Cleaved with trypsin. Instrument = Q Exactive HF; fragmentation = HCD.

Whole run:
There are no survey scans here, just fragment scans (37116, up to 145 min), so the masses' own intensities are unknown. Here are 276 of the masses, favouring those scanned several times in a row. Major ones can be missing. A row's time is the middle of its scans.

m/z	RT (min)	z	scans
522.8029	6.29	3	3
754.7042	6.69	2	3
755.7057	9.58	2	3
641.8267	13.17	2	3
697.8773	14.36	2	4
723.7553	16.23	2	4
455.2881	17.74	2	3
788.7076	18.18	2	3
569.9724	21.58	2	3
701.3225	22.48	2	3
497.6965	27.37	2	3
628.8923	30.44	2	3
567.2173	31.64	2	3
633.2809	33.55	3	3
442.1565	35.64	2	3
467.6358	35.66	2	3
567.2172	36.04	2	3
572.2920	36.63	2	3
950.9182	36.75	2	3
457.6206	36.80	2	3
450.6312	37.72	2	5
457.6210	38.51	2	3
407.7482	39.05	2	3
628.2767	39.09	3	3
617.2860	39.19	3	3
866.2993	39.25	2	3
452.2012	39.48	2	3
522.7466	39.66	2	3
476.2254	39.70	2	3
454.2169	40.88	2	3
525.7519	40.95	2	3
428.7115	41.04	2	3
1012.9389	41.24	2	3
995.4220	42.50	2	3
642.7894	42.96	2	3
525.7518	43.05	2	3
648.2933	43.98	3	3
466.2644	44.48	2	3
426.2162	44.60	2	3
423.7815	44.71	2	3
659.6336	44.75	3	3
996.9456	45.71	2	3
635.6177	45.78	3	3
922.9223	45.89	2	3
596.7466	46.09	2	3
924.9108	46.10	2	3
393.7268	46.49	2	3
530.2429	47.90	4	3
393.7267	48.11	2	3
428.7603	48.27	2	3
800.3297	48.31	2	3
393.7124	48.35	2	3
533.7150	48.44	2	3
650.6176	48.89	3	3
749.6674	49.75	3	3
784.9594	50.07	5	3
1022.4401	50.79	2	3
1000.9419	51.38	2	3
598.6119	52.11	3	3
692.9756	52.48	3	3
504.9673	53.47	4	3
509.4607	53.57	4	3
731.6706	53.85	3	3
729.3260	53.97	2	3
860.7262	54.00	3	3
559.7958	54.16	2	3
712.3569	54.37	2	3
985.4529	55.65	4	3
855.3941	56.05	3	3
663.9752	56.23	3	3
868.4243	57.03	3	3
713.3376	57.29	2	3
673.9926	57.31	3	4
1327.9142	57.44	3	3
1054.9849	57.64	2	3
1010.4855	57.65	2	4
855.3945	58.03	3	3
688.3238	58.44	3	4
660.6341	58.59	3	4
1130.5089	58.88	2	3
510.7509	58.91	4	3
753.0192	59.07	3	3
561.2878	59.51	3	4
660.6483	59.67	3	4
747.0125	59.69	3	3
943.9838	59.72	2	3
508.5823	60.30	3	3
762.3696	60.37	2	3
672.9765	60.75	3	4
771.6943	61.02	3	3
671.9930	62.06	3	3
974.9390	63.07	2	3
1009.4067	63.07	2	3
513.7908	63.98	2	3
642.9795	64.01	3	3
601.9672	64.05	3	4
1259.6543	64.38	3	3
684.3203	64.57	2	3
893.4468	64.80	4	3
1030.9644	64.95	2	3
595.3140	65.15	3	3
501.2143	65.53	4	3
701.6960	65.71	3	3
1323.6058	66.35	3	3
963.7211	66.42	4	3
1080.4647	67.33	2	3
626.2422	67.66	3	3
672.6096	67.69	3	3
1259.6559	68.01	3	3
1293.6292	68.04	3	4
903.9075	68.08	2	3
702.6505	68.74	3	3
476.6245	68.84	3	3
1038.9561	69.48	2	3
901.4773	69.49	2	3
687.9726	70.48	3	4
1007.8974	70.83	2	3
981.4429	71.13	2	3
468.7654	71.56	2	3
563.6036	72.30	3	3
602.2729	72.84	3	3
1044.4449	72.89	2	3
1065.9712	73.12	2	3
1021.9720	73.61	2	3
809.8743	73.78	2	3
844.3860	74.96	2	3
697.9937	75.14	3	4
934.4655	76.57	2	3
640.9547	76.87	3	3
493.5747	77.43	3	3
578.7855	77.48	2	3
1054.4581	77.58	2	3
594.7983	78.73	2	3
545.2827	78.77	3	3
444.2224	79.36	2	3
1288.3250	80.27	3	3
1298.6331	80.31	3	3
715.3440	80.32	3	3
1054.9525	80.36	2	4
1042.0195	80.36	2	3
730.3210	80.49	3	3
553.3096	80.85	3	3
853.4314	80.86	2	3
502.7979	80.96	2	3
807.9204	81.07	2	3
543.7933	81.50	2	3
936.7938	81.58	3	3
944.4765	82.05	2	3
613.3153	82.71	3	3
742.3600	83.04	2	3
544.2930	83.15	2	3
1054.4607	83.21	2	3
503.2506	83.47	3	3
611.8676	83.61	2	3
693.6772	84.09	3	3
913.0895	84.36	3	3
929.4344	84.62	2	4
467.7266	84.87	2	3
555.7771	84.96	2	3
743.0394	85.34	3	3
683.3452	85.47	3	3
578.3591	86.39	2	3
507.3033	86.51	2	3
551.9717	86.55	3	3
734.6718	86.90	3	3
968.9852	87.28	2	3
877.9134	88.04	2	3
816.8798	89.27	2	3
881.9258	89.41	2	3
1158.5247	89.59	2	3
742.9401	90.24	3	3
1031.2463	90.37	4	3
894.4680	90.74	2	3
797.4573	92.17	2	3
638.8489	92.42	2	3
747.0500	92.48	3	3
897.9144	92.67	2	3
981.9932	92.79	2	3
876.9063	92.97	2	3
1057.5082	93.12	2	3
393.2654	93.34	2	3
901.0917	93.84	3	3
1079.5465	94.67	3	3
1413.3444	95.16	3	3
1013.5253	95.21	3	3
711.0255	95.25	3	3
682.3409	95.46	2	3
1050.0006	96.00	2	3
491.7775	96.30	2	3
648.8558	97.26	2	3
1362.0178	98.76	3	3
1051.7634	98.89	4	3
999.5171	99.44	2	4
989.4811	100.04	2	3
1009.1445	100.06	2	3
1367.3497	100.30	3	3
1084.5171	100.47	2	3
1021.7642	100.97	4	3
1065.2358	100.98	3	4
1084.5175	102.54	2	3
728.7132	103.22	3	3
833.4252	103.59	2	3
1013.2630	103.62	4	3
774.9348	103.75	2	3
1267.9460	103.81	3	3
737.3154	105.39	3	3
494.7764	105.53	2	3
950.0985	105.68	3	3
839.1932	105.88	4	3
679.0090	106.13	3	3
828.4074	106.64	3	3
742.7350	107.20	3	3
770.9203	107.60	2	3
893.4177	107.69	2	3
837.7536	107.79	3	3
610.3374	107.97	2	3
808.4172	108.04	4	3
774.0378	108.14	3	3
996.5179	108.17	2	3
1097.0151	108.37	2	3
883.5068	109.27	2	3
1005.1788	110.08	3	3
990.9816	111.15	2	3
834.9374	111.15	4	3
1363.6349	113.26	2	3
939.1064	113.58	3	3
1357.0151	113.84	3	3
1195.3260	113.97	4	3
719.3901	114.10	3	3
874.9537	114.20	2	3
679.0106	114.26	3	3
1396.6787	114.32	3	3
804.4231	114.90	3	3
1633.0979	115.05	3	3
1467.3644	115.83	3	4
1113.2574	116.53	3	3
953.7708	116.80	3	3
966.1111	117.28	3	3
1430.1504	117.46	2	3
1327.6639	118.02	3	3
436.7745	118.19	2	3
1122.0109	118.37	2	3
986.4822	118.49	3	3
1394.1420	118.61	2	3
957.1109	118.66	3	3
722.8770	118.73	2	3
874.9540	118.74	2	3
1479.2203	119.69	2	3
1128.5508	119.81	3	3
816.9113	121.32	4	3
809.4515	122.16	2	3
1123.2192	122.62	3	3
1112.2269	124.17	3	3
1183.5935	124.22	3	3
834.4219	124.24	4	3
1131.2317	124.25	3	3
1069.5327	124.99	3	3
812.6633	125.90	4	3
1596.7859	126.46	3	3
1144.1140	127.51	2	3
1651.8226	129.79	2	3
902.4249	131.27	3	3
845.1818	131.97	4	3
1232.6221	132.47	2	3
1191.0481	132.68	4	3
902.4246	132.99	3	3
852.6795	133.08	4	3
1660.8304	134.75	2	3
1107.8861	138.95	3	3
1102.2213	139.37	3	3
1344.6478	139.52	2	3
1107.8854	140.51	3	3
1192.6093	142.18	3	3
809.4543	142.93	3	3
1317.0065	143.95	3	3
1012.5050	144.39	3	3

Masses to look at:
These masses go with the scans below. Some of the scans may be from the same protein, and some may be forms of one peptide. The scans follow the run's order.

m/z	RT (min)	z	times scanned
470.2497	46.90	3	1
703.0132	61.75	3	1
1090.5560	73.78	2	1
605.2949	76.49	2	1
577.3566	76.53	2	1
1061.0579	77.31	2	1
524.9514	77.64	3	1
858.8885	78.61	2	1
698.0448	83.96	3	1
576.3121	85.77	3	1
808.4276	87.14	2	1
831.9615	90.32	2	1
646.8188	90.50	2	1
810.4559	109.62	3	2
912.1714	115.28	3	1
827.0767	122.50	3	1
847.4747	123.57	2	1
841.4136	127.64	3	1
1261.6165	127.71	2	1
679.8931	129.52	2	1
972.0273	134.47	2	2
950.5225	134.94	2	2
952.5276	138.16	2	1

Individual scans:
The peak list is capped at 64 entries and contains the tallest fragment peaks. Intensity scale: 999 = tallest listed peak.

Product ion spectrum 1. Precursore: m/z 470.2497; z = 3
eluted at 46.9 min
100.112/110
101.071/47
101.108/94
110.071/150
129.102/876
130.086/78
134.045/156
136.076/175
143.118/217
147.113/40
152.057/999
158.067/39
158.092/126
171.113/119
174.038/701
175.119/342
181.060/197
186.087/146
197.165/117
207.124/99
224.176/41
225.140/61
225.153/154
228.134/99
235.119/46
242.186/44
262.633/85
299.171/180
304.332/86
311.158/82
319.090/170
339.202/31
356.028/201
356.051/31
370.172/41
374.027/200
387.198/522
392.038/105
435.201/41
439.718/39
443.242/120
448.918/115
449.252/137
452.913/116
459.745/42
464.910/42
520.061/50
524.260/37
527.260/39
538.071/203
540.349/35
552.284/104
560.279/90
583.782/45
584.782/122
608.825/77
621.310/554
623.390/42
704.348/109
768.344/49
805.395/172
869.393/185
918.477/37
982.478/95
Potential peptides:
#1 KLNALTM(ox)PHPDR | 0.99
Fragment ions:
101.11,a1
110.07,imm H
158.09,y1-NH3
175.12,y1
224.18,b2-H2O
242.19,b2
262.63,y4 2+
299.17,internal LNA
311.16,y5 2+
339.20,b3-NH3
370.17,y3-NH3
387.20,y3
435.20,y7 2+
443.24,b8 2+
448.92,precursor-CH4SO 3+
449.25,precursor-CH4SO 3+ M+1
524.26,y4
527.26,y9 2+
540.35,b5
621.31,y5
623.39,b6-H2O
704.35,y6-CH4SO
768.34,y6
805.40,y7-CH4SO
869.39,y7
918.48,y8-CH4SO
982.48,y8

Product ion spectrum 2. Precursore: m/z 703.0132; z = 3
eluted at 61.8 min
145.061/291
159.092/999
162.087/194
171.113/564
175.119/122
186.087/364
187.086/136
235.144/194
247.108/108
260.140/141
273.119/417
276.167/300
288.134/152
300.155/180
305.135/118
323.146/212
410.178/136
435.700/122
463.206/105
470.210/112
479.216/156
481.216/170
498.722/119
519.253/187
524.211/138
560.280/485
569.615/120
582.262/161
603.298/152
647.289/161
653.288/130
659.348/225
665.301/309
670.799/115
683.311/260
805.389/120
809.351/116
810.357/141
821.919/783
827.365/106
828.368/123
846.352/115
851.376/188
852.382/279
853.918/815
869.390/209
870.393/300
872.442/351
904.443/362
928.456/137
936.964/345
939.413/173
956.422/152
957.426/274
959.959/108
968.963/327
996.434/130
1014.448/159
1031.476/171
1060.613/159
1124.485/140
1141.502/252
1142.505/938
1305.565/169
Potential peptides:
#1 GLETPLRPPVHEM(ox)DNETR | 0.99
Fragment ions:
171.11,b2
175.12,y1
276.17,y2
300.16,b3
519.25,y4
524.21,y8 2+
560.28,internal PPVHE
603.30,y15 3+
670.80,y11 2+
805.39,y13 2+
821.92,y14-CH4SO 2+
853.92,y14 2+
872.44,y15-CH4SO 2+
904.44,y15 2+
936.96,y16-CH4SO 2+
959.96,y16-H2O 2+
968.96,y16 2+
1060.61,b10

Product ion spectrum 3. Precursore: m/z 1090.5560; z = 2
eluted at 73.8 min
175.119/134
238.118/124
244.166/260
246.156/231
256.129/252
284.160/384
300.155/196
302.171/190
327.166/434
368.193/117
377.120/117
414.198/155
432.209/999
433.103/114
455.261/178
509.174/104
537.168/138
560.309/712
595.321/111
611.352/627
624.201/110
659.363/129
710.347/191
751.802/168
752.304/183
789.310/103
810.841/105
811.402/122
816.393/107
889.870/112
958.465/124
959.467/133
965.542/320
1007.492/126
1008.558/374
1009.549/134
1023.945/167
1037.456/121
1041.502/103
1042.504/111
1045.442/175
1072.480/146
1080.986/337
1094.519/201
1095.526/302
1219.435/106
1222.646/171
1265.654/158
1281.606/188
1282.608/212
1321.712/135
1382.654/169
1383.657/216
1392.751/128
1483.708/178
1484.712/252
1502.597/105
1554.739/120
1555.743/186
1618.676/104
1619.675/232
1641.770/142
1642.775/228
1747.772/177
Potential peptides: no confident match

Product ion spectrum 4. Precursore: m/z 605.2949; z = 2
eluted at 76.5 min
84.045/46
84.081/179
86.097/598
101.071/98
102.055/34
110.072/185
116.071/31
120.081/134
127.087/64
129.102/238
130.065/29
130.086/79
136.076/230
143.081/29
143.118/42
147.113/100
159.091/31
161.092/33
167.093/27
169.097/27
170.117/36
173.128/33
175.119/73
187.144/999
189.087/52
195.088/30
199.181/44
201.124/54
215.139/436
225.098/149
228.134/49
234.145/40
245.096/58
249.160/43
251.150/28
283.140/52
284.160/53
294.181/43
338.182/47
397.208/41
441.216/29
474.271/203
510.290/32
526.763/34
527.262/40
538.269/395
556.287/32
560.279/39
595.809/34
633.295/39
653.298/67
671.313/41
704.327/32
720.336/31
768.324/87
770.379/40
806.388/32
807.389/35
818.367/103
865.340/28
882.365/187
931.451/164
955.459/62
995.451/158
Potential peptides:
#1 TLLNN(deam)DPM(ox)FK | 0.95
Fragment ions:
84.08,imm K-NH3
86.10,imm L/I
120.08,imm F
129.10,y1-H2O
130.09,y1-NH3
147.11,y1
187.14,a2
215.14,b2
228.13,internal LN
245.10,internal PM(ox)
294.18,y2
441.22,y3
474.27,y4-CH4SO
538.27,y4
653.30,y5
704.33,y6-CH4SO
768.32,y6
818.37,y7-CH4SO
865.34,y7-NH3
882.37,y7
931.45,y8-CH4SO
995.45,y8

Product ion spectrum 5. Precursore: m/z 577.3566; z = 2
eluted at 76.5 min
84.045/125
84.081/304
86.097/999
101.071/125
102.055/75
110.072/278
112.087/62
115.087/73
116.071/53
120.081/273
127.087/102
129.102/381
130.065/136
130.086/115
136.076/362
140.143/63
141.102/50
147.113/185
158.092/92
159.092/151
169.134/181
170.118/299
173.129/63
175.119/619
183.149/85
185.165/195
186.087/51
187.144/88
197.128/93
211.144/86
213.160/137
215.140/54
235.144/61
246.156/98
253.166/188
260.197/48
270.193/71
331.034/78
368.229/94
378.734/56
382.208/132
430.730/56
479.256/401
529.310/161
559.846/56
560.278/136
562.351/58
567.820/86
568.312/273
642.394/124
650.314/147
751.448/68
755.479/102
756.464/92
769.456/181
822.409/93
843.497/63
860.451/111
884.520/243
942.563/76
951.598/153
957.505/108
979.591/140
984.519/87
Potential peptides:
#1 LRELLGSPLR | 0.99
Fragment ions:
84.05,imm E-H2O
86.10,imm L/I
102.06,imm E
112.09,imm R-NH3
158.09,y1-NH3
175.12,y1
253.17,b2-NH3
270.19,b2
368.23,y3-NH3
382.21,b3-NH3
529.31,y5
642.39,y6
751.45,b7-H2O
755.48,y7
769.46,b7
884.52,y8
951.60,a9
979.59,b9

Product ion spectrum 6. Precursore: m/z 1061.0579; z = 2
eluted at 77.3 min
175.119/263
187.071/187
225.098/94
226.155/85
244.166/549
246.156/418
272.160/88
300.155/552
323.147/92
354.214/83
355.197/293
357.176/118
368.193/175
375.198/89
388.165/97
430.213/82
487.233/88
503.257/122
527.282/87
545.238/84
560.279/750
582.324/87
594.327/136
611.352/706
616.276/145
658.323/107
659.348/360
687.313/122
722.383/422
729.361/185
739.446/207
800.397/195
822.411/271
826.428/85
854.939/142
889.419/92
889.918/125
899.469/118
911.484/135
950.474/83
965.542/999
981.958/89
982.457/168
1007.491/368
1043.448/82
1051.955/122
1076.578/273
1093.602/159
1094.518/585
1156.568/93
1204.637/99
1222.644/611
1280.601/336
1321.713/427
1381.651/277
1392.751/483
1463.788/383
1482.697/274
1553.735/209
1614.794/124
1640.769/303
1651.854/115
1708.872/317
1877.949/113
Potential peptides:
#1 GEILGGMAAVEQPEKPAAQPK | 0.99
Fragment ions:
187.07,b2
226.16,y2-H2O
244.17,y2
272.16,a3
300.16,b3
354.21,y3-H2O
355.20,y3-NH3
357.18,internal VEQ
368.19,internal PAAQ
527.28,b6
594.33,y6-NH3
611.35,y6
658.32,b7
729.36,b8
739.45,y7
800.40,b9
826.43,y16 2+
854.94,y17 2+
899.47,b10
911.48,y18 2+
965.54,y9
1076.58,y10-NH3
1093.60,y10
1156.57,b12
1204.64,y11-H2O
1222.64,y11
1321.71,y12
1392.75,y13
1463.79,y14
1651.85,y16
1708.87,y17
1877.95,b19

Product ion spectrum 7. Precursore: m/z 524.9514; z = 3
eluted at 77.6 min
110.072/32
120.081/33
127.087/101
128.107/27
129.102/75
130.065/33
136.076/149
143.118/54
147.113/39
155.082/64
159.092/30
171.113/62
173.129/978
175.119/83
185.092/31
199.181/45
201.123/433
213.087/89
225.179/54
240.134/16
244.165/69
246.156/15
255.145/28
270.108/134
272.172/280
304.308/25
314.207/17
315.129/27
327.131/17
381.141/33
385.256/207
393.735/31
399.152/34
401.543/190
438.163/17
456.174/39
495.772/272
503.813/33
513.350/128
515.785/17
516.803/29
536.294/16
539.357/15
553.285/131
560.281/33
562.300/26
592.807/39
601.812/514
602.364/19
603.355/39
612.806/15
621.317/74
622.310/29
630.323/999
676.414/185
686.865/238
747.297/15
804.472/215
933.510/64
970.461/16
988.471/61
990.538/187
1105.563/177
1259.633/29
Potential peptides:
#1 SLIGPDGEQYKLPR | 0.99
Fragment ions:
127.09,internal GP-CO
136.08,imm Y
143.12,internal IG-CO
155.08,internal GP
171.11,internal IG
173.13,a2
175.12,y1
185.09,internal PD-CO
201.12,b2
213.09,internal PD
255.15,y2-NH3
270.11,internal GPD
272.17,y2
314.21,b3
315.13,internal GEQ
327.13,internal GPDG
385.26,y3
399.15,internal PDGE
495.77,y8 2+
513.35,y4
553.29,y9 2+
592.81,y10-H2O 2+
601.81,y10 2+
621.32,y11-H2O 2+
630.32,y11 2+
676.41,y5
686.87,y12 2+
804.47,y6
933.51,y7
990.54,y8
1105.56,y9
1259.63,y11

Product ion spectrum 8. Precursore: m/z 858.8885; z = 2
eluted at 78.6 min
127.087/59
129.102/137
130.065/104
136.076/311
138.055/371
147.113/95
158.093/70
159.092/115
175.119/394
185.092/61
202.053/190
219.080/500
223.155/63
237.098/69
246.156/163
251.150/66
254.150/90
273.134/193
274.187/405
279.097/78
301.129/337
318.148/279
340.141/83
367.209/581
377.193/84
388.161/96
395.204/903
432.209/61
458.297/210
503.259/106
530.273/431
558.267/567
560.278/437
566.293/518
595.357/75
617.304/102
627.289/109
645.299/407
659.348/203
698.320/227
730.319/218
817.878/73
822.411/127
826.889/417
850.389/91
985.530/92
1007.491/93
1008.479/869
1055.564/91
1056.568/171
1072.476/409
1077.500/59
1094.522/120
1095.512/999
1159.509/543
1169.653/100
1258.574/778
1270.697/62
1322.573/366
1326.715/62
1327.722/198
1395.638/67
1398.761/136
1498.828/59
Potential peptides: none found

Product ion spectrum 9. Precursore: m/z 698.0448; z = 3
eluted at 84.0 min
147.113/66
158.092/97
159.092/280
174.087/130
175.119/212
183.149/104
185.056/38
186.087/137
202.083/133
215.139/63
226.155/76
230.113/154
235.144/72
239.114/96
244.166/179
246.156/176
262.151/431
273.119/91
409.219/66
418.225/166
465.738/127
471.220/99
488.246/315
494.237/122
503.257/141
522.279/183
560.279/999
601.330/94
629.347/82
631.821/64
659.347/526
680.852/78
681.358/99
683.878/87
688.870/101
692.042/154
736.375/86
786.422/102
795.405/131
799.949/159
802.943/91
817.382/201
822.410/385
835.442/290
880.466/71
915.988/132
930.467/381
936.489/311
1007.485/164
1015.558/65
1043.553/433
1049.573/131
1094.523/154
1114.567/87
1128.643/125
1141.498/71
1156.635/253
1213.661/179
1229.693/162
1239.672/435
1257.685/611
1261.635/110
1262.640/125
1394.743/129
Potential peptides: not identified

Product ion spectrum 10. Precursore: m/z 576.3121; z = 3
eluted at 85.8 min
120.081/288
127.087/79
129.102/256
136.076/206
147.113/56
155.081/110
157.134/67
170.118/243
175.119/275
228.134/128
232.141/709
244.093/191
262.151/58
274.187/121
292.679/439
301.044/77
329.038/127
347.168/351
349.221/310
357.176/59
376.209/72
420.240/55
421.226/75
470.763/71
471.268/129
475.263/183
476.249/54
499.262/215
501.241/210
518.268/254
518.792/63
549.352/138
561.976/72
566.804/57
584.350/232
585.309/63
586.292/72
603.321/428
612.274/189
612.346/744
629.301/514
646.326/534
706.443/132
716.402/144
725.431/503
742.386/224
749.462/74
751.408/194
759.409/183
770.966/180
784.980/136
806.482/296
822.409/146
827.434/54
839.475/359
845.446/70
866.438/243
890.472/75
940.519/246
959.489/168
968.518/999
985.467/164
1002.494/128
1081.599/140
Potential peptides:
#1 IDRNILNELQK(carb)DGR | 0.90
Fragment ions:
175.12,y1
228.13,internal NI
232.14,y2
244.09,internal NE
347.17,y3
357.18,internal LNE
420.24,b7 2+
471.27,a4
476.25,b8-NH3 2+
499.26,b4
501.24,y4-NH3
518.27,y4
584.35,a5
612.35,b5
629.30,y5-NH3
646.33,y5
725.43,b6
742.39,y6-NH3
759.41,y6
839.48,b7
940.52,a8
968.52,b8
985.47,y8-NH3
1002.49,y8
1081.60,b9

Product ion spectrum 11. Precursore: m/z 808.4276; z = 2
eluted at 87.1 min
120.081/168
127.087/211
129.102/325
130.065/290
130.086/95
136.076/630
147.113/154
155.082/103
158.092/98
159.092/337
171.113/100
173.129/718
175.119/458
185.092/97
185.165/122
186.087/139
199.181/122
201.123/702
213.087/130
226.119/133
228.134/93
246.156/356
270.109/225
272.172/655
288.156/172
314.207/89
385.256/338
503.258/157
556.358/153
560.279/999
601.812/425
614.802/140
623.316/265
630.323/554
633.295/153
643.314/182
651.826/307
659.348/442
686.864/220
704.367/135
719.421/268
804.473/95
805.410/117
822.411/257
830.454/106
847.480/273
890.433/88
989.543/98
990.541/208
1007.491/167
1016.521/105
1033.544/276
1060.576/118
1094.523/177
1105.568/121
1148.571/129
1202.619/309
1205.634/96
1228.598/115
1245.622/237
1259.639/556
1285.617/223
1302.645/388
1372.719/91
Against scan 7, this peptide measures about 43.01 Da heavier. Recurring here: scan 7's b2, b3, y1, y2 and y3. Moved by the same mass: scan 7's y4 to 556.36, y5 to 719.42, y6 to 847.48, y8 to 1033.54, y9 to 1148.57.
Potential peptides:
#1 SLIGPDGEQYK(carb)LPR | 0.90
Fragment ions:
127.09,internal GP-CO
136.08,imm Y
155.08,internal GP
158.09,y1-NH3
171.11,internal IG
173.13,a2
175.12,y1
185.09,internal PD-CO
201.12,b2
213.09,internal PD
270.11,internal GPD
272.17,y2
314.21,b3
385.26,y3
556.36,y4
614.80,y10-NH3 2+
623.32,y10 2+
643.31,y11-NH3 2+
651.83,y11 2+
719.42,y5
830.45,y6-NH3
847.48,y6
1016.52,y8-NH3
1033.54,y8
1148.57,y9
1228.60,y10-NH3
1245.62,y10
1285.62,y11-NH3
1302.65,y11

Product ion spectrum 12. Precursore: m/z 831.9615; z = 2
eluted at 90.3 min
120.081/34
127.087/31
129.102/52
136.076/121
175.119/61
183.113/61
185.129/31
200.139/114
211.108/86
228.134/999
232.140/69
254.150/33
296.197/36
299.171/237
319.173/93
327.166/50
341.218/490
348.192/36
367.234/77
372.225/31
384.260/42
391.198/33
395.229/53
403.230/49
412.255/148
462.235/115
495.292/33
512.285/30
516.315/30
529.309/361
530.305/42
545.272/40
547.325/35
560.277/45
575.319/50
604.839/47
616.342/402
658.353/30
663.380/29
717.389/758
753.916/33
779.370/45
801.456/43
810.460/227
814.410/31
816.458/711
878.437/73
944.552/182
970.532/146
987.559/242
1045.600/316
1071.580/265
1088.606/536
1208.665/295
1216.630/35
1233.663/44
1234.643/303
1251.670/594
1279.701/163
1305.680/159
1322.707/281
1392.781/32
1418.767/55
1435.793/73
Potential peptides:
#1 INLAYTK(carb)VTSPISGR | 0.90
Fragment ions:
136.08,imm Y
175.12,y1
185.13,internal LA
200.14,a2
211.11,b2-NH3
228.13,b2
232.14,y2
299.17,internal NLA
319.17,y3
341.22,b3
348.19,internal LAY
372.23,internal TK(carb)V
384.26,a4
395.23,b4-NH3
412.26,b4
462.24,internal NLAY
512.29,y5-NH3
529.31,y5
547.33,a5
575.32,b5
616.34,y6
658.35,b6-H2O
717.39,y7
816.46,y8
970.53,y9-NH3
987.56,y9
1071.58,y10-NH3
1088.61,y10
1233.66,y11-H2O
1234.64,y11-NH3
1251.67,y11
1305.68,y12-NH3
1322.71,y12
1418.77,y13-NH3
1435.79,y13

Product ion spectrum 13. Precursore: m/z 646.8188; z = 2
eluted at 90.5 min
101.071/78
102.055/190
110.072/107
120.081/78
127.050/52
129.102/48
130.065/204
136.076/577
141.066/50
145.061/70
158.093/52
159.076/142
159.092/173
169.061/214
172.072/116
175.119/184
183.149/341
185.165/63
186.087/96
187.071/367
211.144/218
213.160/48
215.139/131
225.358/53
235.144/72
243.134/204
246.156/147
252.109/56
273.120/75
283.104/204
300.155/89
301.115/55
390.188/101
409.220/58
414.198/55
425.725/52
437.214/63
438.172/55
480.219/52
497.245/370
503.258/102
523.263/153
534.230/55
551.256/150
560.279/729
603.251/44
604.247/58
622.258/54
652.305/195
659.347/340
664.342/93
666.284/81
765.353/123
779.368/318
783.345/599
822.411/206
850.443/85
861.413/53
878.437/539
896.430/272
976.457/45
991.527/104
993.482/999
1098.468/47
Potential peptides:
#1 DALPLMENAYR | 0.99
Fragment ions:
102.06,imm E
136.08,imm Y
158.09,y1-NH3
159.08,a2
169.06,b2-H2O
175.12,y1
187.07,b2
300.16,b3
409.22,y3
497.25,y8 2+
523.26,y4
652.31,y5
783.35,y6
896.43,y7
976.46,y8-NH3
993.48,y8

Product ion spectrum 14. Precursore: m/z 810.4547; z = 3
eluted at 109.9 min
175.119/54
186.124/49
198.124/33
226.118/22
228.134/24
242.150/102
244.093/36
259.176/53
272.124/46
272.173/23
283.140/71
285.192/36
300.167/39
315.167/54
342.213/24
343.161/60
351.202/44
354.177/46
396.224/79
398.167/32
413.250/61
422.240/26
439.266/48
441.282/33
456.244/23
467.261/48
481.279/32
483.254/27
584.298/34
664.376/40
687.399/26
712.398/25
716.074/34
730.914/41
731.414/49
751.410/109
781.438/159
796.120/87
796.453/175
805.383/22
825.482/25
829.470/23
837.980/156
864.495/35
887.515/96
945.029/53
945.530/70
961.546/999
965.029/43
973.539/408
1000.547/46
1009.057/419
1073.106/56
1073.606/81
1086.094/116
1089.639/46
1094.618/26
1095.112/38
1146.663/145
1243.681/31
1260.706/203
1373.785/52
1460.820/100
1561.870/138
Potential peptides:
#1 AGIK(carb)AGDVITSLNGKPISSFAALR | 0.90
Fragment ions:
175.12,y1
186.12,internal GK
198.12,b4-H2O 2+
228.13,internal LN
242.15,b3
244.09,internal AGD
272.12,internal GDV
285.19,internal IK(carb)
300.17,internal K(carb)AG
315.17,internal SLN
342.21,y3-NH3
343.16,internal AGDV
396.22,b4-NH3
413.25,b4
467.26,b5-NH3
481.28,y9 2+
664.38,y6
687.40,y13 2+
730.91,y14 2+
731.41,y14 2+ M+1
751.41,y7
781.44,y15 2+
829.47,y16-NH3 2+
837.98,y16 2+
864.50,y8
887.52,y17 2+
945.03,y18 2+
945.53,y18 2+ M+1
961.55,y9
965.03,y19-NH3 2+
973.54,y19 2+
1000.55,b20 2+
1009.06,y20 2+
1086.09,y21-NH3 2+
1089.64,y10
1146.66,y11
1243.68,y12-NH3
1260.71,y12
1373.79,y13
1460.82,y14
1561.87,y15

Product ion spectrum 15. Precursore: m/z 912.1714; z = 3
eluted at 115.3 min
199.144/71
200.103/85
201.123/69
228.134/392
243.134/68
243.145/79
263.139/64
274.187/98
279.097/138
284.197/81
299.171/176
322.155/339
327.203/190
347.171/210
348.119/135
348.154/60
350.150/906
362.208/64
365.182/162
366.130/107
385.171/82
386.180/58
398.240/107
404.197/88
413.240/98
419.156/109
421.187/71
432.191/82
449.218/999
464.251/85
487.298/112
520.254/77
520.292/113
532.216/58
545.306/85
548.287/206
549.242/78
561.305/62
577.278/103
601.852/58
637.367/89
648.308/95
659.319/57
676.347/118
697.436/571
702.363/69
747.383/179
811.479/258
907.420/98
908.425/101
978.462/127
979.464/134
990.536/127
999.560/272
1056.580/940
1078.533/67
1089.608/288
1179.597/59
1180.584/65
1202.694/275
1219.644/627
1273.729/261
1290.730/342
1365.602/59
Potential peptides: unassigned

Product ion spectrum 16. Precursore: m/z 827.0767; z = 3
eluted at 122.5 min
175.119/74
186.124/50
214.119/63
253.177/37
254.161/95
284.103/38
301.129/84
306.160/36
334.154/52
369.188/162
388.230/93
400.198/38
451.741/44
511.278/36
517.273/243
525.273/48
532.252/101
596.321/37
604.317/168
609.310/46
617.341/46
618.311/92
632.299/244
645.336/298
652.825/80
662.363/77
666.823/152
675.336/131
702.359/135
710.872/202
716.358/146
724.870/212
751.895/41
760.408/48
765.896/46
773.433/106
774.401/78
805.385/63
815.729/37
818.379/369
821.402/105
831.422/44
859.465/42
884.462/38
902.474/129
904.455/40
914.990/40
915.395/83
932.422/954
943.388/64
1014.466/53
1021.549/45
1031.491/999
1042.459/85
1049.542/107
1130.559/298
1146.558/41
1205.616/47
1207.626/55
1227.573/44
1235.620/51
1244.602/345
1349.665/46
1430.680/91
Potential peptides:
#1 RPDYIKEFWNVVNWDEAAAR | 0.99
Fragment ions:
175.12,y1
186.12,internal NV-CO
214.12,internal NV
254.16,b2
301.13,internal WN
306.16,internal FW-CO
334.15,internal FW
369.19,b3
388.23,y4
400.20,internal WNV
451.74,b7 2+
517.27,y5
525.27,b8 2+
532.25,b4
609.31,b9-H2O 2+
617.34,a5
618.31,b9 2+
632.30,y6
645.34,b5
666.82,b10-NH3 2+
675.34,b10 2+
716.36,b11-NH3 2+
724.87,b11 2+
765.90,b12-NH3 2+
773.43,b6
774.40,b12 2+
818.38,y7
821.40,precursor-NH3 3+
831.42,b13 2+
884.46,b7-H2O
902.47,b7
915.40,y8-NH3
932.42,y8
1014.47,y9-NH3
1021.55,a8
1031.49,y9
1049.54,b8
1130.56,y10
1207.63,a9
1227.57,y11-NH3
1235.62,b9
1244.60,y11
1349.67,b10
1430.68,y12

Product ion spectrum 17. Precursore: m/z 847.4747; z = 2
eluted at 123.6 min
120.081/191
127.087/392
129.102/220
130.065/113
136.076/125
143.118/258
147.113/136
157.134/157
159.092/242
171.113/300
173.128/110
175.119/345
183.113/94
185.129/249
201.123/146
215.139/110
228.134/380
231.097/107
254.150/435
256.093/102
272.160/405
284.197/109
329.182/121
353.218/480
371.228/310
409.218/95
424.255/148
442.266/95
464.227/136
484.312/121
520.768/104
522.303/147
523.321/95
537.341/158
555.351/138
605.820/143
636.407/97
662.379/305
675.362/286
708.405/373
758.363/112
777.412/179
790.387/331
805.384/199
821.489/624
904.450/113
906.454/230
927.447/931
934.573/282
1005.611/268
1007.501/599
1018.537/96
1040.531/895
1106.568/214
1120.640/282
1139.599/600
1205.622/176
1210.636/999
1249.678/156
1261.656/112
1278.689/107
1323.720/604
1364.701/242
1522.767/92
Potential peptides:
#1 GLTVIAVLHDINMAAR | 0.99
Fragment ions:
143.12,a2
157.13,internal IA-CO
171.11,b2
173.13,internal TV-CO
175.12,y1
183.11,internal TV-H2O
185.13,internal IA
201.12,internal TV
215.14,internal LT
228.13,internal IN
254.15,b3-H2O
272.16,b3
284.20,internal VIA
353.22,b4-H2O
371.23,b4
464.23,y8 2+
484.31,b5
520.77,y9 2+
537.34,b6-H2O
555.35,b6
605.82,y11 2+
636.41,b7-H2O
675.36,y6
790.39,y7
927.45,y8
1040.53,y9
1139.60,y10
1210.64,y11
1323.72,y12

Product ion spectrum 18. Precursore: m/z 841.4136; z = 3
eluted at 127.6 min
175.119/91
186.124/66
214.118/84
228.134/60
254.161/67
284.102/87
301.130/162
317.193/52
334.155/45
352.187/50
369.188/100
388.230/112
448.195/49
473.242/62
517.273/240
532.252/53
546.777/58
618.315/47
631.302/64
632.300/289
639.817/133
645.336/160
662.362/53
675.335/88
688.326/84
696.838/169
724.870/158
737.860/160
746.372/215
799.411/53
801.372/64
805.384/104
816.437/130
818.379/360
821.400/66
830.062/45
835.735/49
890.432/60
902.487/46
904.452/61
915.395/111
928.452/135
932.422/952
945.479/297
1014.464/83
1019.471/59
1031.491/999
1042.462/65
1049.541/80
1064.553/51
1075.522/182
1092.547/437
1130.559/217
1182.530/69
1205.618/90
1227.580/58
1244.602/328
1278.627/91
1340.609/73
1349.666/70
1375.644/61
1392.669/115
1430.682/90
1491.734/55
Relative to scan 16, the neutral mass is about 43.01 Da heavier. Shared peaks include that scan's y5, y6, y7, y8, y9, y10, y11 and y12. Moved by the same mass, divided by the ion's charge: scan 16's b6 to 816.44, b7 to 945.48, b7 2+ to 473.24, b8 to 1092.55, b8 2+ to 546.78.
Potential peptides:
#1 RPDYIK(carb)EFWNVVNWDEAAAR | 0.90
Fragment ions:
175.12,y1
186.12,internal NV-CO
214.12,internal NV
254.16,b2
301.13,internal WN
317.19,y3
334.16,internal FW
369.19,b3
388.23,y4
448.20,internal FWN
473.24,b7 2+
517.27,y5
532.25,b4
546.78,b8 2+
631.30,b9-NH3 2+
632.30,y6
639.82,b9 2+
645.34,b5
688.33,b10-NH3 2+
696.84,b10 2+
737.86,b11-NH3 2+
746.37,b11 2+
799.41,b6-NH3
816.44,b6
818.38,y7
835.74,precursor-NH3 3+
915.40,y8-NH3
928.45,b7-NH3
932.42,y8
945.48,b7
1014.46,y9-NH3
1031.49,y9
1064.55,a8
1075.52,b8-NH3
1092.55,b8
1130.56,y10
1227.58,y11-NH3
1244.60,y11
1278.63,b9
1375.64,b10-NH3
1392.67,b10
1430.68,y12
1491.73,b11

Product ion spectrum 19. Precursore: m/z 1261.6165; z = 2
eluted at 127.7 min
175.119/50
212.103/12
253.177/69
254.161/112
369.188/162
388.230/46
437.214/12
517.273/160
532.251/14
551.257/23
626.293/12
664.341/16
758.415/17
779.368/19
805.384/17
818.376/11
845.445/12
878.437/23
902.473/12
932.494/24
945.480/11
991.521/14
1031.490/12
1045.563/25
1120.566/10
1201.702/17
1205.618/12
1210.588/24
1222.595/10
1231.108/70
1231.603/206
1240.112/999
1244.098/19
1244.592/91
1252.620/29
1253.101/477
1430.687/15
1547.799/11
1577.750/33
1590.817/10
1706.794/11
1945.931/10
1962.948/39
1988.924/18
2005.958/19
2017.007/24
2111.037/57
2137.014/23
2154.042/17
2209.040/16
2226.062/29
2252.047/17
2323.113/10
The same neutral mass as scan 18, at another charge and at about the same time. Shared peaks include that scan's b7, y1, y4, y5, y7, y9, y11 and y12.
Potential peptides:
#1 RPDYIK(carb)EFWNVVNWDEAAAR | 0.80
Fragment ions:
175.12,y1
254.16,b2
369.19,b3
388.23,y4
517.27,y5
532.25,b4
818.38,y7
945.48,b7
1031.49,y9
1244.59,y11
1253.10,precursor-NH3 2+
1430.69,y12
1577.75,y13
1590.82,b12
1706.79,y14
1988.92,b15-NH3
2005.96,b15
2137.01,y17-NH3
2154.04,y17
2252.05,y18-NH3

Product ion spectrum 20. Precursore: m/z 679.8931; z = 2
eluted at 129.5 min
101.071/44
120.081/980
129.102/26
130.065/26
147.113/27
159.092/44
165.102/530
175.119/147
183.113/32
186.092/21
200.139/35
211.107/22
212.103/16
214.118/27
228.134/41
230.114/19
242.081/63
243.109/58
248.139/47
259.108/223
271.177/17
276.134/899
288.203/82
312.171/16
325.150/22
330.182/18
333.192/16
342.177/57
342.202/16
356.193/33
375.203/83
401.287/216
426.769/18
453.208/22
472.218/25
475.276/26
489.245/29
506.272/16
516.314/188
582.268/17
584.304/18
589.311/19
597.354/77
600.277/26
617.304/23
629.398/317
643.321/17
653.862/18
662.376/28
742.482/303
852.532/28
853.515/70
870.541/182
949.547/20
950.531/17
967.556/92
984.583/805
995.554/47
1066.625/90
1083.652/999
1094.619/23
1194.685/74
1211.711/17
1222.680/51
Potential peptides:
#1 FQVNQLLDILR | 0.99
Fragment ions:
101.07,imm Q
120.08,imm F
175.12,y1
200.14,internal QV-CO
214.12,internal VN
228.13,internal QV
243.11,internal NQ
248.14,a2
259.11,b2-NH3
271.18,y2-NH3
276.13,b2
288.20,y2
342.18,internal QVN
342.20,internal LLD
356.19,internal NQL
375.20,b3
401.29,y3
426.77,y7-H2O 2+
472.22,b4-NH3
489.25,b4
516.31,y4
589.31,a5
597.35,y10-H2O 2+
600.28,b5-NH3
617.30,b5
629.40,y5
742.48,y6
852.53,y7-H2O
853.52,y7-NH3
870.54,y7
967.56,y8-NH3
984.58,y8
1066.63,y9-NH3
1083.65,y9
1194.69,y10-NH3
1211.71,y10

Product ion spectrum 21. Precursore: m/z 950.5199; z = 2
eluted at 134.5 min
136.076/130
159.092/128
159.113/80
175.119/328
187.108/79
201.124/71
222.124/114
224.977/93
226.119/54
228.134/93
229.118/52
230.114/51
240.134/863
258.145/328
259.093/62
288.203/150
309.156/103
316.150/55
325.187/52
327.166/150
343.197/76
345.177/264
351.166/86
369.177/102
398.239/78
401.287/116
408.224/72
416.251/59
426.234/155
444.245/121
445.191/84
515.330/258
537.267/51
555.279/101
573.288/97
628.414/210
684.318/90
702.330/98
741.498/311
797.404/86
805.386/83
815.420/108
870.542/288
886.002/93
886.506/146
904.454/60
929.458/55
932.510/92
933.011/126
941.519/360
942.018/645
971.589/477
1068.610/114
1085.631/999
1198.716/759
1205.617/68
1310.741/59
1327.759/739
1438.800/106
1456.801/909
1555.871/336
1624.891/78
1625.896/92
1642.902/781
Potential peptides:
#1 EKSVEELNTELLNLLR | 0.99
Fragment ions:
159.11,internal SV-CO
175.12,y1
187.11,internal SV
201.12,internal VE-CO
228.13,internal LN
229.12,internal VE
240.13,b2-H2O
258.15,b2
259.09,internal EE
288.20,y2
316.15,internal SVE
327.17,b3-H2O
345.18,b3
401.29,y3
416.25,a4
426.23,b4-H2O
444.25,b4
445.19,internal SVEE
515.33,y4
555.28,b5-H2O
573.29,b5
628.41,y5
684.32,b6-H2O
702.33,b6
741.50,y6
797.40,b7-H2O
815.42,b7
870.54,y7
886.00,y15 2+
886.51,y15 2+ M+1
929.46,b8
941.52,precursor-H2O 2+
942.02,precursor-NH3 2+
971.59,y8
1068.61,y9-NH3
1085.63,y9
1198.72,y10
1310.74,y11-NH3
1327.76,y11
1438.80,y12-H2O
1456.80,y12
1555.87,y13
1624.89,y14-H2O
1625.90,y14-H2O M+1
1642.90,y14

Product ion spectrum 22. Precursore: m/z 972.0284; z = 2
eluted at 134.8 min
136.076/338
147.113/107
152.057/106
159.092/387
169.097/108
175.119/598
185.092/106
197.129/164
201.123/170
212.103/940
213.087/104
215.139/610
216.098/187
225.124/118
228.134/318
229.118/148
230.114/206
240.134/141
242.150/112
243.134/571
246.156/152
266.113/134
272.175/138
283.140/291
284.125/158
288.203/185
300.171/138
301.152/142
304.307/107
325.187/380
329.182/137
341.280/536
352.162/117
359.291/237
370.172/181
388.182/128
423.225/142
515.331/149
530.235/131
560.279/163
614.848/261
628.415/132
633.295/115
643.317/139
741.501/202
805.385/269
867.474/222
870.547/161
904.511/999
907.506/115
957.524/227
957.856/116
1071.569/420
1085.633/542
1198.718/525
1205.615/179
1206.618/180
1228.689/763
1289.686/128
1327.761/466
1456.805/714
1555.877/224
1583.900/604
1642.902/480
Compared with scan 21, this peptide measures about 43.02 Da heavier. Shared peaks include that scan's y6, y7, y9, y10, y11, y12, y13 and y14. Moved by the same mass, divided by the ion's charge: scan 21's y15 2+ to 907.51.
Potential peptides:
#1 EK(carb)SVEELNTELLNLLR | 0.85
#2 (carb)-EKSVEELNTELLNLLR | 0.05
Fragment ions (best match):
175.12,y1
283.14,b2-H2O
284.13,b2-NH3
288.20,y2
301.15,b2
329.18,internal LNT
370.17,b3-H2O
388.18,b3
515.33,y4
628.42,y5
741.50,y6
870.55,y7
907.51,y15 2+
1085.63,y9
1198.72,y10
1327.76,y11
1456.81,y12
1555.88,y13
1642.90,y14

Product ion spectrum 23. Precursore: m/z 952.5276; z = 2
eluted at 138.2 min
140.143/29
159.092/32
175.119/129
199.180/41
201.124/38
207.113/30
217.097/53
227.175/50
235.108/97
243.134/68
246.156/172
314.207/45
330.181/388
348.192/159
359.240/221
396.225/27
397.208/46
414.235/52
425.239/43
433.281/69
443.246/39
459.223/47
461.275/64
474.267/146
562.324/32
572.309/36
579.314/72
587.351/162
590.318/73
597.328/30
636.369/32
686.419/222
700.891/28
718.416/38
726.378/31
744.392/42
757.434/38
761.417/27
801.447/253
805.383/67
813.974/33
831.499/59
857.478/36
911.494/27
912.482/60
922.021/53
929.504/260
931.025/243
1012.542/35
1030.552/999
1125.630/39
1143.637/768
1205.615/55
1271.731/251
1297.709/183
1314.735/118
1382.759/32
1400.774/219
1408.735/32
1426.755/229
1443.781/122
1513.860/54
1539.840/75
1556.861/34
Potential peptides:
#1 FSLLEK(carb)LTQDVLDIAR | 0.90
Fragment ions:
175.12,y1
199.18,internal LL-CO
201.12,internal SL
207.11,a2
217.10,b2-H2O
227.18,internal LL
235.11,b2
243.13,internal LE
246.16,y2
314.21,internal SLL
330.18,b3-H2O
348.19,b3
359.24,y3
396.23,internal LEK(carb)-H2O
414.24,internal LEK(carb)
433.28,a4
443.25,internal SLLE
461.28,b4
474.27,y4
562.32,a5
572.31,b5-H2O
587.35,y5
590.32,b5
686.42,y6
744.39,b6-NH3
761.42,b6
801.45,y7
857.48,b7-NH3
911.49,y8-H2O
912.48,y8-NH3
929.50,y8
1012.54,y9-H2O
1030.55,y9
1125.63,y10-H2O
1143.64,y10
1297.71,y11-NH3
1314.74,y11
1426.76,y12-NH3
1443.78,y12
1539.84,y13-NH3
1556.86,y13

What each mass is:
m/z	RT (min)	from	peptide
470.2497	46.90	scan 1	KLNALTM(ox)PHPDR
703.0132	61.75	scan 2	GLETPLRPPVHEM(ox)DNETR
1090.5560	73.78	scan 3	unknown
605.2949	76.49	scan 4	TLLNN(deam)DPM(ox)FK
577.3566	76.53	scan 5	LRELLGSPLR
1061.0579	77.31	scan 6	GEILGGMAAVEQPEKPAAQPK
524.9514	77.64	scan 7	SLIGPDGEQYKLPR
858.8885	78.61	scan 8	unknown
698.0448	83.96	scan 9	unknown
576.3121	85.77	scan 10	IDRNILNELQK(carb)DGR
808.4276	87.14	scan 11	SLIGPDGEQYK(carb)LPR
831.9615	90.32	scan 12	INLAYTK(carb)VTSPISGR
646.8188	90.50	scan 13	DALPLMENAYR
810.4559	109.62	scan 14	AGIK(carb)AGDVITSLNGKPISSFAALR
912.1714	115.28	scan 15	unknown
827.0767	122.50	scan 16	RPDYIKEFWNVVNWDEAAAR
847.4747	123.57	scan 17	GLTVIAVLHDINMAAR
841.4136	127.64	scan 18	RPDYIK(carb)EFWNVVNWDEAAAR
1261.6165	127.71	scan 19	RPDYIK(carb)EFWNVVNWDEAAAR (uncertain)
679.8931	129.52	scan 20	FQVNQLLDILR
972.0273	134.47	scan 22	EK(carb)SVEELNTELLNLLR (site uncertain)
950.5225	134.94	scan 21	EKSVEELNTELLNLLR
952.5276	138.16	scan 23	FSLLEK(carb)LTQDVLDIAR